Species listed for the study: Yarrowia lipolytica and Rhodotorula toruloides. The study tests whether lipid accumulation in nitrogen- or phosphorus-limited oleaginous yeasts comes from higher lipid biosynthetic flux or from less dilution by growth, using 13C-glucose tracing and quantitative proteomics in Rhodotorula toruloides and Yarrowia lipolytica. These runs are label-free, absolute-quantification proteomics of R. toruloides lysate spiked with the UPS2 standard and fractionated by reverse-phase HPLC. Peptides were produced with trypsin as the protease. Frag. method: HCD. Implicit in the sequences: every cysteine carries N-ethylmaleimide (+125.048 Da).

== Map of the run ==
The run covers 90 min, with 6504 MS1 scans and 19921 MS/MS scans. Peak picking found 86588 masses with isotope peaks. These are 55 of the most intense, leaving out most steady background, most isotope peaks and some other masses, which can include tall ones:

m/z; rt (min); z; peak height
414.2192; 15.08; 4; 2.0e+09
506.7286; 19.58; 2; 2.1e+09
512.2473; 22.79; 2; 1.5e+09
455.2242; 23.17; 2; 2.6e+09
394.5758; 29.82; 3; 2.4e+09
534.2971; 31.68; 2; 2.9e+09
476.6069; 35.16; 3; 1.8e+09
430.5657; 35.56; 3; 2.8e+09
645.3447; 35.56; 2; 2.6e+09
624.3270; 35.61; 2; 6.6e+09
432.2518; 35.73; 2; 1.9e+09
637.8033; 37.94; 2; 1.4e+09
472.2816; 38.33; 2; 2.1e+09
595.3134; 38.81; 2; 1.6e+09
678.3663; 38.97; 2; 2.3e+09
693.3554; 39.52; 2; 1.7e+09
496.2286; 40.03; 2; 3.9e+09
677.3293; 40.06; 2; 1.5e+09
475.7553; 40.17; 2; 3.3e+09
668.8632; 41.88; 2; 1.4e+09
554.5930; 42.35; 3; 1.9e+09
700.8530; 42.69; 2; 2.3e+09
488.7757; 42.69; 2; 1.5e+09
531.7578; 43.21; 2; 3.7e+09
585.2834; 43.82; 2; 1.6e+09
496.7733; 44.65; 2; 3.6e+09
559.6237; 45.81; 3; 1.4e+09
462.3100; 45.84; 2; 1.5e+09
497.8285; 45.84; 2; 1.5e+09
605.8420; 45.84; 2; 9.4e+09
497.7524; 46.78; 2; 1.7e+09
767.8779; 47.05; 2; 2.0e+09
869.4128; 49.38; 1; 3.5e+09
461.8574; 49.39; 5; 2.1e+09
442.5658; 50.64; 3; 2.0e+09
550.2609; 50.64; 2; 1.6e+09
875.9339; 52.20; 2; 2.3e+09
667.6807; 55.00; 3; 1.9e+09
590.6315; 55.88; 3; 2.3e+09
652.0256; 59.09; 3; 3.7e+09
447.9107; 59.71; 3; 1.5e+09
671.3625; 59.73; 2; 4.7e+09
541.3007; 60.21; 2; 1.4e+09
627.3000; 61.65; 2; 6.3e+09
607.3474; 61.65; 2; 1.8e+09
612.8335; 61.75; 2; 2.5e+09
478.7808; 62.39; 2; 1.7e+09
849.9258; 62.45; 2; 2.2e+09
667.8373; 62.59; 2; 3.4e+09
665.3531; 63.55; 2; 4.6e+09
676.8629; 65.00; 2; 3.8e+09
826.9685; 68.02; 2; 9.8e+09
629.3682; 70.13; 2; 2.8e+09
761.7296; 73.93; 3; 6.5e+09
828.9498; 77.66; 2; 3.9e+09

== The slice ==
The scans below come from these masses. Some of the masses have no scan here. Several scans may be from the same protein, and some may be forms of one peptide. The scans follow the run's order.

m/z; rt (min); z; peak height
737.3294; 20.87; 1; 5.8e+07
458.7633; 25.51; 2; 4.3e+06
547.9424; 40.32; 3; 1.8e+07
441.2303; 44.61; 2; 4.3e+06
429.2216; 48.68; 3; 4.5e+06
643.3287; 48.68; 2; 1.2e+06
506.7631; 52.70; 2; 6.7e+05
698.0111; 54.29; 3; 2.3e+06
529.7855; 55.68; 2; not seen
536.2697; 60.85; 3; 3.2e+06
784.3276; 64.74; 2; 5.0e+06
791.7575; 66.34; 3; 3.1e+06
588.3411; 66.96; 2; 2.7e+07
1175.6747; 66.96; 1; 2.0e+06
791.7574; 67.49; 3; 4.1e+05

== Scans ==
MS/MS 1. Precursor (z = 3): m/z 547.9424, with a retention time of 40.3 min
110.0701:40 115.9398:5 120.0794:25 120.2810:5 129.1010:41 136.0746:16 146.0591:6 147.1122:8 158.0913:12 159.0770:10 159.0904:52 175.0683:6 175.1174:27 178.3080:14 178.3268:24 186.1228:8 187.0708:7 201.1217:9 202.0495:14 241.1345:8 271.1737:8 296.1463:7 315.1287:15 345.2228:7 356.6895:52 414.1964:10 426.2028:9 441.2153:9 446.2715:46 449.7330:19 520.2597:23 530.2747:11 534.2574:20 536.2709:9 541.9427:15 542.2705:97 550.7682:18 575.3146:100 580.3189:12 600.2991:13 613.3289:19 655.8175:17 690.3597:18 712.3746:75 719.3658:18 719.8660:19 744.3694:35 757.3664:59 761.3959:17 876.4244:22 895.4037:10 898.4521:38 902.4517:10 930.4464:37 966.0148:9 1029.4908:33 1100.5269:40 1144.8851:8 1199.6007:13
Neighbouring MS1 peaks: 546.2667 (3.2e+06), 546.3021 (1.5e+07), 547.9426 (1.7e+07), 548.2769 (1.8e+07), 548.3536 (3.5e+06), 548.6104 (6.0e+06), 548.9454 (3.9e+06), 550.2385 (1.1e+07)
Labelled peaks: [(175.1174, "y1 +R"), (345.2228, "y3 +GL"), (446.2715, "y4 +T"), (575.3146, "y5 +E"), (712.3746, "y6 +H"), (356.6895, "y6^2+"), (898.4521, "y7 +W"), (449.7330, "y7^2+"), (1029.4908, "y8 +M"), (1100.5269, "y9 +A"), (550.7682, "y9^2+"), (1199.6007, "y10 +V"), (600.2991, "y10^2+"), (757.3664, "y13^2+ +GEQ"), (186.1228, "b2 +KG"), (613.3289, "b6"), (744.3694, "b7 +M"), (930.4464, "b8 +W"), (534.2574, "b9^2+ +H"), (158.0913, "y1-NH3"), (271.1737, "y2-NH3"), (441.2153, "y7-NH3^2+"), (655.8175, "y11-NH3^2+"), (426.2028, "b4-NH3"), (902.4517, "a8"), (541.9427, "p-H2O^3+"), (542.2705, "p-NH3^3+"), (159.0770, "TG internal"), (187.0708, "GE internal"), (315.1287, "GEQ internal"), (414.1964, "GEQV internal"), (110.0701, "Imm-H"), (159.0904, "Imm-W")]
ID: KGEQVAMWHETGLR
Confidence in the match: near certain, 99%
Not ruled out: n/a
From: BY PROTMAP: gi|342319659|gb|EGU11606.1| WD-repeat-containing protein [Rhodotorula glutinis ATCC 204091] (FGENESH: predicted gene_6.259, A0A0K3CJV1)

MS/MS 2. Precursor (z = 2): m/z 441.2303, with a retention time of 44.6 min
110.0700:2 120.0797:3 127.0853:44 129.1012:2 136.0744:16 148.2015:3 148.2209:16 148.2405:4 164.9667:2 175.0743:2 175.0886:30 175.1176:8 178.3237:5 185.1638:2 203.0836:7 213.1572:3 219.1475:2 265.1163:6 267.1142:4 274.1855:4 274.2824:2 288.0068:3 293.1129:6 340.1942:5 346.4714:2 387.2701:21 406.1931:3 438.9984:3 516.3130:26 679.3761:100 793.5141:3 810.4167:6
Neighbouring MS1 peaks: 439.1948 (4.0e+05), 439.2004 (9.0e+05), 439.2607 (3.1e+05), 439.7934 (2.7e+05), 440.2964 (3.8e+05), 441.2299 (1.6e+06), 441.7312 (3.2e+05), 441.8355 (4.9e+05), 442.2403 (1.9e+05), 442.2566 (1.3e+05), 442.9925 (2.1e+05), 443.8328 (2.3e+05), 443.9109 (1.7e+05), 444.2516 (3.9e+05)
Labelled peaks: [(175.1176, "y1 +R"), (274.1855, "y2 +V"), (387.2701, "y3 +L"), (516.3130, "y4 +E"), (679.3761, "y5 +Y"), (340.1942, "y5^2+"), (810.4167, "y6 +M"), (203.0836, "b2 +AM"), (175.0886, "a2"), (185.1638, "LV-CO internal"), (213.1572, "LV internal"), (265.1163, "YE-CO internal"), (293.1129, "YE internal"), (406.1931, "YEL internal"), (136.0744, "Imm-Y")]
ID: AMYELVR
Confidence in the match: near certain, 99%
Not ruled out: n/a
From: V-type proton ATPase catalytic subunit A (FGENESH: predicted gene_7.230, A0A0K3CE16)

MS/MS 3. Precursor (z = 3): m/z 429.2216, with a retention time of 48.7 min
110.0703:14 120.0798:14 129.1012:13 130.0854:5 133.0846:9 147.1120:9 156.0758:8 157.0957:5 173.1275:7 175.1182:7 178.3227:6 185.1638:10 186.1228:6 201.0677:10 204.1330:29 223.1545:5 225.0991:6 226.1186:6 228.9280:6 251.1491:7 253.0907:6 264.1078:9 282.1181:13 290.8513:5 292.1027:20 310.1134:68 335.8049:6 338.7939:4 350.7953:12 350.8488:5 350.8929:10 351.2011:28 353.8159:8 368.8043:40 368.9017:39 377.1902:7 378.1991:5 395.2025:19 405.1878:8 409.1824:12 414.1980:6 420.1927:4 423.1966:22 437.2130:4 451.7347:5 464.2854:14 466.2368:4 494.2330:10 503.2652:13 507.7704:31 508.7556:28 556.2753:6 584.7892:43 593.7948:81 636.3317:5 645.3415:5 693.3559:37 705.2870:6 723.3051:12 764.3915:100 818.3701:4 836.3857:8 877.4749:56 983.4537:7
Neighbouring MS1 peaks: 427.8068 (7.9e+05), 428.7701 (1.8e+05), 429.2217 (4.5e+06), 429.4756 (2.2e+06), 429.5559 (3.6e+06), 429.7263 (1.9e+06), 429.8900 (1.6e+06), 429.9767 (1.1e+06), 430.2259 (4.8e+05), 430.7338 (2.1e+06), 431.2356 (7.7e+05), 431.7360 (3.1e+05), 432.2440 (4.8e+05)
Labelled peaks: [(147.1120, "y1 +K"), (204.1330, "y2 +G"), (351.2011, "y3 +F"), (464.2854, "y4 +I"), (636.3317, "y6 +GD"), (693.3559, "y7 +G"), (764.3915, "y8 +A"), (877.4749, "y9 +I"), (507.7704, "y10^2+ +H"), (377.1902, "y11^3+ +D"), (593.7948, "y12^2+ +G"), (157.0957, "b2 +VG"), (409.1824, "b4 +DH"), (130.0854, "y1-NH3"), (186.1228, "y2-H2O"), (556.2753, "y11-H2O^2+"), (584.7892, "y12-H2O^2+"), (129.1012, "a2"), (223.1545, "HI-CO internal"), (225.0991, "DH-CO internal"), (251.1491, "HI internal"), (253.0907, "DH internal"), (310.1134, "GDH internal"), (423.1966, "GDHI internal"), (437.2130, "DHIA internal"), (110.0703, "Imm-H"), (120.0798, "Imm-F")]
ID: VGDHIAGGDIFGK
Confidence in the match: near certain, 99%
Not ruled out: n/a
From: V-type proton ATPase catalytic subunit A (FGENESH: predicted gene_7.230, A0A0K3CE16)

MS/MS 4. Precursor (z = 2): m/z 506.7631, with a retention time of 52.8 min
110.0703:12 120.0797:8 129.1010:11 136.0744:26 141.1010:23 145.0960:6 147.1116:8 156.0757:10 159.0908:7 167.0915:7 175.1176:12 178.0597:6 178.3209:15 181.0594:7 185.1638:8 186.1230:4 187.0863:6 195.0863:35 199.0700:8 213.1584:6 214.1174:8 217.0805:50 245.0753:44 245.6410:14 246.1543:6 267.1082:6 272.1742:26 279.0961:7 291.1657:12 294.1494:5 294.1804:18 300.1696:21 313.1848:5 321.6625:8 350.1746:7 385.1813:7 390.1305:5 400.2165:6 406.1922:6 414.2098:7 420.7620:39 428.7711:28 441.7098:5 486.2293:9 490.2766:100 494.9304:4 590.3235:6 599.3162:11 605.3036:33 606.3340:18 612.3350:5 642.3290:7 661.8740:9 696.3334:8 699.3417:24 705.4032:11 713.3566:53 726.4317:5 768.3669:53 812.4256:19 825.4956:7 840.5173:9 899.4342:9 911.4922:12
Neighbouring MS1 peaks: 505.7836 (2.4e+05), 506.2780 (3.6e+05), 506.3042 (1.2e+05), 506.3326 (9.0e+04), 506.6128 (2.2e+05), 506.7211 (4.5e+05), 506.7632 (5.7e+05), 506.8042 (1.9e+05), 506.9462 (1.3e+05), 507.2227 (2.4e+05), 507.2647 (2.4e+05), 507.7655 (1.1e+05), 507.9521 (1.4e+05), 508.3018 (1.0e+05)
Labelled peaks: [(156.0757, "y1 +H"), (385.1813, "y3 +TQ"), (486.2293, "y4 +T"), (599.3162, "y5 +L"), (713.3566, "y6 +N"), (899.4342, "y7 +W"), (300.1696, "b2 +LW"), (414.2098, "b3 +N"), (267.1082, "y2-NH3"), (696.3334, "y6-NH3"), (441.7098, "y7-NH3^2+"), (272.1742, "a2"), (110.0703, "Imm-H"), (159.0908, "Imm-W")]
ID: LWNLTTQH
Confidence in the match: near certain, 99%
Not ruled out: n/a
From: BY PROTMAP: gi|342319659|gb|EGU11606.1| WD-repeat-containing protein [Rhodotorula glutinis ATCC 204091] (FGENESH: predicted gene_6.259, A0A0K3CJV1)

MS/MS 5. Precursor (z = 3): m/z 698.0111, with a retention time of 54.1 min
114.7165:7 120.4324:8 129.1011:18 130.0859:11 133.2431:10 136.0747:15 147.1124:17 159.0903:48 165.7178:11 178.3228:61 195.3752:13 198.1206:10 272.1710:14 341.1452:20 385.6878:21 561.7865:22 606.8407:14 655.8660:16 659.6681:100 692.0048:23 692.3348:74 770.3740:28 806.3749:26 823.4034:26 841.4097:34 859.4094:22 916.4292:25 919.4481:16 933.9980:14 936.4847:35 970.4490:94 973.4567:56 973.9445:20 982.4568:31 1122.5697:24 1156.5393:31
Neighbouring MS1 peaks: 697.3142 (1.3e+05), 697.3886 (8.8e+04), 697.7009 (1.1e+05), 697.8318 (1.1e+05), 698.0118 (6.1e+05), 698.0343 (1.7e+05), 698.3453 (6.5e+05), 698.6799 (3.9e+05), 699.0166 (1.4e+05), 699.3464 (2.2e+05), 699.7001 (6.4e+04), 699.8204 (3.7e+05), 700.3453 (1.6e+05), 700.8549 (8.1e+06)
Labelled peaks: [(147.1124, "y1 +K"), (823.4034, "y6"), (936.4847, "y7 +I"), (1122.5697, "y8 +W"), (561.7865, "y8^2+"), (659.6681, "y16^3+"), (770.3740, "b7"), (385.6878, "b7^2+"), (841.4097, "b8 +A"), (970.4490, "b9 +E"), (1156.5393, "b10 +W"), (859.4094, "b14^2+"), (916.4292, "b15^2+ +N"), (973.4567, "b16^2+ +N"), (129.1011, "y1-H2O"), (130.0859, "y1-NH3"), (806.3749, "y6-NH3"), (919.4481, "y7-NH3"), (692.0048, "p-H2O^3+"), (692.3348, "p-NH3^3+"), (136.0747, "Imm-Y"), (159.0903, "Imm-W")]
ID: DRLNAEAAEWIYRENNK
Confidence in the match: near certain, 99%
Not ruled out: n/a
From: BY PROTMAP: gi|342319659|gb|EGU11606.1| WD-repeat-containing protein [Rhodotorula glutinis ATCC 204091] (FGENESH: predicted gene_6.259, A0A0K3CJV1)

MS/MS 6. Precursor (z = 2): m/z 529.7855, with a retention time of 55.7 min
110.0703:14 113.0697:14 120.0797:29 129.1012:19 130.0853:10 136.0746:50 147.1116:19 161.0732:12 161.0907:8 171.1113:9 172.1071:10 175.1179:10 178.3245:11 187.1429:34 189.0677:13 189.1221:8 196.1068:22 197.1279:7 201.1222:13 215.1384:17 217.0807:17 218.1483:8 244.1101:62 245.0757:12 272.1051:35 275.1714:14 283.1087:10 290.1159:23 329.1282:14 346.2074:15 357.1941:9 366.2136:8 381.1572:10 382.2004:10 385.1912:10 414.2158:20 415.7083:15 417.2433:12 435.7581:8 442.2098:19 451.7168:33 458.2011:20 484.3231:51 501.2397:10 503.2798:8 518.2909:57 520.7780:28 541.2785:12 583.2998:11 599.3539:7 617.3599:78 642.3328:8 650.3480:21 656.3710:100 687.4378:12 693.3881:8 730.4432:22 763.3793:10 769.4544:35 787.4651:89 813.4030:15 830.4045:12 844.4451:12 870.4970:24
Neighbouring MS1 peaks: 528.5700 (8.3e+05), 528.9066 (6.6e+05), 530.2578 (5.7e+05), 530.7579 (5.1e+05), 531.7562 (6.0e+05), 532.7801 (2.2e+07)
Labelled peaks: [(175.1179, "y1 +R"), (484.3231, "y4 +PVL"), (599.3539, "y5 +D"), (656.3710, "y6 +G"), (769.4544, "y7 +I"), (870.4970, "y8 +T"), (435.7581, "y8^2+"), (189.0677, "b2 +GM"), (290.1159, "b3 +T"), (272.1051, "b3-H2O"), (385.1912, "b4-H2O"), (442.2098, "b5-H2O"), (161.0732, "a2"), (520.7780, "p-H2O^2+")]
ID: GMTIGDPVLR
Confidence in the match: near certain, 99%
Not ruled out: n/a
From: V-type proton ATPase catalytic subunit A (FGENESH: predicted gene_7.230, A0A0K3CE16)

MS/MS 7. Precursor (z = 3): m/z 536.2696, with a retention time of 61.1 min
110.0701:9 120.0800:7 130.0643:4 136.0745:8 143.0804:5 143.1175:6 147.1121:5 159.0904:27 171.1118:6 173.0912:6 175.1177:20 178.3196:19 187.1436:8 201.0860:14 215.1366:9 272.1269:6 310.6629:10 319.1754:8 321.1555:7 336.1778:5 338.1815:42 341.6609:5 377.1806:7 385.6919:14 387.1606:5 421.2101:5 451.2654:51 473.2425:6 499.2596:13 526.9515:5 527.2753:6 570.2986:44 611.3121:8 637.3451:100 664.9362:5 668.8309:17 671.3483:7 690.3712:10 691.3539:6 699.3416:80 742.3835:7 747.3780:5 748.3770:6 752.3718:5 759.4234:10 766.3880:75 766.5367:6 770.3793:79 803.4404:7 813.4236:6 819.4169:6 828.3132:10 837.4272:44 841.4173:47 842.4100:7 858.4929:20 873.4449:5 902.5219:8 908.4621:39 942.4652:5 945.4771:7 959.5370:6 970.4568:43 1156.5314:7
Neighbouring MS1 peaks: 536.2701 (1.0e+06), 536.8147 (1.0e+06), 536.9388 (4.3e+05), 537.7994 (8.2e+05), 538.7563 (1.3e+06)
Relative to scan 5, the neutral mass is about 485.22 Da lighter. Shared peaks include that scan's b7, b7^2+, b8, b9 and b10. Shifted by that mass, divided by the ion's charge: scan 5's y6 to 338.1815 (y2 here), y7 to 451.2654 (y3 here), y8 to 637.3451 (y4 here), y8^2+ to 319.1754 (y4^2+ here).
Labelled peaks: [(175.1177, "y1 +R"), (338.1815, "y2 +Y"), (451.2654, "y3 +I"), (637.3451, "y4 +W"), (319.1754, "y4^2+"), (766.3880, "y5 +E"), (837.4272, "y6 +A"), (908.4621, "y7 +A"), (499.2596, "b4"), (570.2986, "b5 +A"), (699.3416, "b6 +E"), (770.3793, "b7 +A"), (385.6919, "b7^2+"), (841.4173, "b8 +A"), (421.2101, "b8^2+"), (970.4568, "b9 +E"), (1156.5314, "b10 +W"), (321.1555, "y2-NH3"), (310.6629, "y4-NH3^2+"), (748.3770, "y5-H2O"), (819.4169, "y6-H2O"), (341.6609, "b6-NH3^2+"), (752.3718, "b7-H2O"), (377.1806, "b7-NH3^2+"), (671.3483, "a6"), (742.3835, "a7"), (813.4236, "a8"), (942.4652, "a9"), (143.0804, "AA internal"), (173.0912, "AE-CO internal"), (201.0860, "AE internal"), (136.0745, "Imm-Y"), (159.0904, "Imm-W")]
ID: DRLNAEAAEWIYR
Confidence in the match: near certain, 99%
Not ruled out: n/a
From: BY PROTMAP: gi|342319659|gb|EGU11606.1| WD-repeat-containing protein [Rhodotorula glutinis ATCC 204091] (FGENESH: predicted gene_6.259, A0A0K3CJV1)

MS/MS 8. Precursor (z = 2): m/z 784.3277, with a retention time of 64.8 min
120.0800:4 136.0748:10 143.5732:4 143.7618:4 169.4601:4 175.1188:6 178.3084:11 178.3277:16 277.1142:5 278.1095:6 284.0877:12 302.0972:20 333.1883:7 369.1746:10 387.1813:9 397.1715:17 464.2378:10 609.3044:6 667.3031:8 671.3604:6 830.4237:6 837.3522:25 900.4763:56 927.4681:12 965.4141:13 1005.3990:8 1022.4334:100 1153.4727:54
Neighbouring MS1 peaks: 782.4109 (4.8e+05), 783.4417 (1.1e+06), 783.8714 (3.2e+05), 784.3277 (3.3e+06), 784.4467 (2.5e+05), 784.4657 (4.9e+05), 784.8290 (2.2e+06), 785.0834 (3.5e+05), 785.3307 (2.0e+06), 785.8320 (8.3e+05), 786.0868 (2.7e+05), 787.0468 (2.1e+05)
Labelled peaks: [(175.1188, "y1 +R"), (333.1883, "y3 +AS"), (609.3044, "y5 +FE"), (837.3522, "y6 +C"), (965.4141, "y7 +Q"), (1022.4334, "y8 +G"), (1153.4727, "y9 +M"), (302.0972, "b3 +EGD"), (1005.3990, "y8-NH3"), (284.0877, "b3-H2O"), (397.1715, "b4-H2O"), (120.0800, "Imm-F")]
ID: EGDLMGQCFEASR
Confidence in the match: near certain, 99%
Not ruled out: n/a
From: BY PROTMAP: gi|342319659|gb|EGU11606.1| WD-repeat-containing protein [Rhodotorula glutinis ATCC 204091] (FGENESH: predicted gene_6.259, A0A0K3CJV1)

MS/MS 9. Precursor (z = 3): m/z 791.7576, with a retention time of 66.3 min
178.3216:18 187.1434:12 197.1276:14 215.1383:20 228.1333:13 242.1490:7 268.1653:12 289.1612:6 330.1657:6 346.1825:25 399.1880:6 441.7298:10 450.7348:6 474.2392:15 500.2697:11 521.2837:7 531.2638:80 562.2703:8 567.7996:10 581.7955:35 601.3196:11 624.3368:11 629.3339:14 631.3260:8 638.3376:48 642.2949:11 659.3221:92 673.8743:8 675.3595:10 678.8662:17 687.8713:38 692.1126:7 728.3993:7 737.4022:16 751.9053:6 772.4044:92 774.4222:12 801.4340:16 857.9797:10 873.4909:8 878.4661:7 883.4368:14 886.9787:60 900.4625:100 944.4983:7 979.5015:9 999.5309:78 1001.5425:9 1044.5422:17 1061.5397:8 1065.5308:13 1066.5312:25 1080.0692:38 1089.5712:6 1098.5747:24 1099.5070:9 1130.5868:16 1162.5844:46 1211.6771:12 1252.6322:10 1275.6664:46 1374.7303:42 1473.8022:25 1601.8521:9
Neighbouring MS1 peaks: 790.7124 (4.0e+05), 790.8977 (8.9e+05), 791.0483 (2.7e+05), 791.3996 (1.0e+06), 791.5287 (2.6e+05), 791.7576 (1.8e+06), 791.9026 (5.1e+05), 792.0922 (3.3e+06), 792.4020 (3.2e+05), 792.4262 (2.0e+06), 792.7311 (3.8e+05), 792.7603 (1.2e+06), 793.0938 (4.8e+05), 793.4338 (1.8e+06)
Labelled peaks: [(289.1612, "y3 +GGR"), (346.1825, "y4 +G"), (474.2392, "y5 +Q"), (531.2638, "y6 +G"), (659.3221, "y7 +Q"), (330.1657, "y7^2+"), (772.4044, "y8 +L"), (900.4625, "y9 +Q"), (450.7348, "y9^2+"), (999.5309, "y10 +V"), (500.2697, "y10^2+"), (1211.6771, "y12 +LV"), (886.9787, "y18^2+"), (944.4983, "y19^2+ +D"), (1044.5422, "y21^2+ +SL"), (1080.0692, "y22^2+ +A"), (1130.5868, "y23^2+ +T"), (215.1383, "b2 +LT"), (601.3196, "b6"), (1162.5844, "b12"), (581.7955, "b12^2+"), (1275.6664, "b13 +L"), (638.3376, "b13^2+"), (1374.7303, "b14 +V"), (687.8713, "b14^2+"), (1473.8022, "b15 +V"), (737.4022, "b15^2+"), (1601.8521, "b16 +Q"), (801.4340, "b16^2+"), (857.9797, "b17^2+ +L"), (642.2949, "y7-NH3"), (883.4368, "y9-NH3"), (878.4661, "y18-NH3^2+"), (197.1276, "b2-H2O"), (268.1653, "b3-H2O"), (629.3339, "b13-H2O^2+"), (678.8662, "b14-H2O^2+"), (728.3993, "b15-H2O^2+"), (187.1434, "a2"), (228.1333, "VQ internal"), (242.1490, "QL internal"), (562.2703, "PHNGGV internal")]
ID: LTASLDPHNGGVLVVQLQGQGGGR
Confidence in the match: near certain, 99%
Not ruled out: n/a
From: BY PROTMAP: gi|342319659|gb|EGU11606.1| WD-repeat-containing protein [Rhodotorula glutinis ATCC 204091] (FGENESH: predicted gene_6.259, A0A0K3CJV1)

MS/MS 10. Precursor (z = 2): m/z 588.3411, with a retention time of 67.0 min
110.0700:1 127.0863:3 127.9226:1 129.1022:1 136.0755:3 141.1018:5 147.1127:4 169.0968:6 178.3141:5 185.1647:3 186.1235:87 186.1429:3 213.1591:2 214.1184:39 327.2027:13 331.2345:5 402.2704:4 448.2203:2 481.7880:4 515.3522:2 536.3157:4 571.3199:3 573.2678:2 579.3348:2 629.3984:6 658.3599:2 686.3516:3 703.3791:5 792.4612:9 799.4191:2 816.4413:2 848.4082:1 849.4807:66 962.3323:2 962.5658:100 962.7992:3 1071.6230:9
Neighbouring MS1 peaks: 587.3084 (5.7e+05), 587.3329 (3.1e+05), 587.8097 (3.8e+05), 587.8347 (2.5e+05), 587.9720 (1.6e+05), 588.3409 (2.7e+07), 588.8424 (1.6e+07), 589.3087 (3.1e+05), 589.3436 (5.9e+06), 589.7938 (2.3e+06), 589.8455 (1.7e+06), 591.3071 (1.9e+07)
Labelled peaks: [(147.1127, "y1 +K"), (331.2345, "y3 +AL"), (402.2704, "y4 +A"), (515.3522, "y5 +L"), (629.3984, "y6 +N"), (792.4612, "y7 +Y"), (849.4807, "y8 +G"), (962.5658, "y9 +L"), (481.7880, "y9^2+"), (214.1184, "b2 +NV"), (327.2027, "b3 +L"), (129.1022, "y1-H2O"), (186.1235, "a2"), (579.3348, "p-H2O^2+"), (185.1647, "VL-CO internal"), (213.1591, "VL internal"), (448.2203, "LGYN internal"), (136.0755, "Imm-Y")]
ID: NVLGYNLAALK
Confidence in the match: near certain, 99%
Not ruled out: n/a
From: BY PROTMAP: gi|342319659|gb|EGU11606.1| WD-repeat-containing protein [Rhodotorula glutinis ATCC 204091] (FGENESH: predicted gene_6.259, A0A0K3CJV1)

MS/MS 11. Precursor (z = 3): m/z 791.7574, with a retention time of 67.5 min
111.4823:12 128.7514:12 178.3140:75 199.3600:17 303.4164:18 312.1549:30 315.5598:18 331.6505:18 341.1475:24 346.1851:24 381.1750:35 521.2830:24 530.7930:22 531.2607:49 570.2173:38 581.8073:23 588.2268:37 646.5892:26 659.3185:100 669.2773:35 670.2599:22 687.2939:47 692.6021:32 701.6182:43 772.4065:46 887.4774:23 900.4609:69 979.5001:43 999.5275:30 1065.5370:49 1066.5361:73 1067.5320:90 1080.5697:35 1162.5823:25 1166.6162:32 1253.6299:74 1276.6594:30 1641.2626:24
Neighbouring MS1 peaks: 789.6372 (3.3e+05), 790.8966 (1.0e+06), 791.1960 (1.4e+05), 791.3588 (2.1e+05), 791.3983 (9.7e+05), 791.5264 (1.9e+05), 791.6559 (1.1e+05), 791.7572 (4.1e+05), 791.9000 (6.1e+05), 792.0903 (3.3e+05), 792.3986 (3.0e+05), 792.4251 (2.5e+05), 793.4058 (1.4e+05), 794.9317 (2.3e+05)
Same precursor as scan 9. The peaks in common include scan 9's b12, y4, y6, y7, y8, y9 and y10.
Labelled peaks: [(346.1851, "y4"), (531.2607, "y6 +GQ"), (659.3185, "y7 +Q"), (772.4065, "y8 +L"), (900.4609, "y9 +Q"), (999.5275, "y10 +V"), (1162.5823, "b12")]
ID: LTASLDPHNGGVLVVQLQGQGGGR
Confidence in the match: very likely, 90%
Not ruled out: n/a
From: BY PROTMAP: gi|342319659|gb|EGU11606.1| WD-repeat-containing protein [Rhodotorula glutinis ATCC 204091] (FGENESH: predicted gene_6.259, A0A0K3CJV1)

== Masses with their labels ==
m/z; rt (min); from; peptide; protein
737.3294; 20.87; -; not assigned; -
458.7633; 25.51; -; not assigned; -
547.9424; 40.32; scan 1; KGEQVAMWHETGLR; BY PROTMAP: gi|342319659|gb|EGU11606.1| WD-repeat-containing protein [Rhodotorula glutinis ATCC 204091] (A0A0K3CJV1)
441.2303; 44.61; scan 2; AMYELVR; V-type proton ATPase catalytic subunit A (A0A0K3CE16)
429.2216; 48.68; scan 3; VGDHIAGGDIFGK; V-type proton ATPase catalytic subunit A (A0A0K3CE16)
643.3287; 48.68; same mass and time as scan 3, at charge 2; VGDHIAGGDIFGK; V-type proton ATPase catalytic subunit A (A0A0K3CE16)
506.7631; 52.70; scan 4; LWNLTTQH; BY PROTMAP: gi|342319659|gb|EGU11606.1| WD-repeat-containing protein [Rhodotorula glutinis ATCC 204091] (A0A0K3CJV1)
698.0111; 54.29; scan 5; DRLNAEAAEWIYRENNK; BY PROTMAP: gi|342319659|gb|EGU11606.1| WD-repeat-containing protein [Rhodotorula glutinis ATCC 204091] (A0A0K3CJV1)
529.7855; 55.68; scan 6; GMTIGDPVLR; V-type proton ATPase catalytic subunit A (A0A0K3CE16)
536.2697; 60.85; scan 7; DRLNAEAAEWIYR; BY PROTMAP: gi|342319659|gb|EGU11606.1| WD-repeat-containing protein [Rhodotorula glutinis ATCC 204091] (A0A0K3CJV1)
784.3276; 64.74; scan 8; EGDLMGQCFEASR; BY PROTMAP: gi|342319659|gb|EGU11606.1| WD-repeat-containing protein [Rhodotorula glutinis ATCC 204091] (A0A0K3CJV1)
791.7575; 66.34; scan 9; LTASLDPHNGGVLVVQLQGQGGGR; BY PROTMAP: gi|342319659|gb|EGU11606.1| WD-repeat-containing protein [Rhodotorula glutinis ATCC 204091] (A0A0K3CJV1)
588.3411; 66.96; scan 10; NVLGYNLAALK; BY PROTMAP: gi|342319659|gb|EGU11606.1| WD-repeat-containing protein [Rhodotorula glutinis ATCC 204091] (A0A0K3CJV1)
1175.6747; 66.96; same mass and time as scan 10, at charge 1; NVLGYNLAALK; BY PROTMAP: gi|342319659|gb|EGU11606.1| WD-repeat-containing protein [Rhodotorula glutinis ATCC 204091] (A0A0K3CJV1)
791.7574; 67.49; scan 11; LTASLDPHNGGVLVVQLQGQGGGR; BY PROTMAP: gi|342319659|gb|EGU11606.1| WD-repeat-containing protein [Rhodotorula glutinis ATCC 204091] (A0A0K3CJV1)

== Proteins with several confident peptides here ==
- Scans 1, 4, 5, 7, 8, 9, 10 and 11: 7 peptides of BY PROTMAP: gi|342319659|gb|EGU11606.1| WD-repeat-containing protein [Rhodotorula glutinis ATCC 204091] (FGENESH: predicted gene_6.259, A0A0K3CJV1). These scans cover residues 43-56, 202-209, 953-963, 1307-1319, 1345-1361 and 1427-1450 of its 2125 residues.
- Scans 2, 3 and 6: 3 peptides of V-type proton ATPase catalytic subunit A (FGENESH: predicted gene_7.230, A0A0K3CE16). These scans cover residues 43-49, 77-86 and 147-159 of its 631 residues.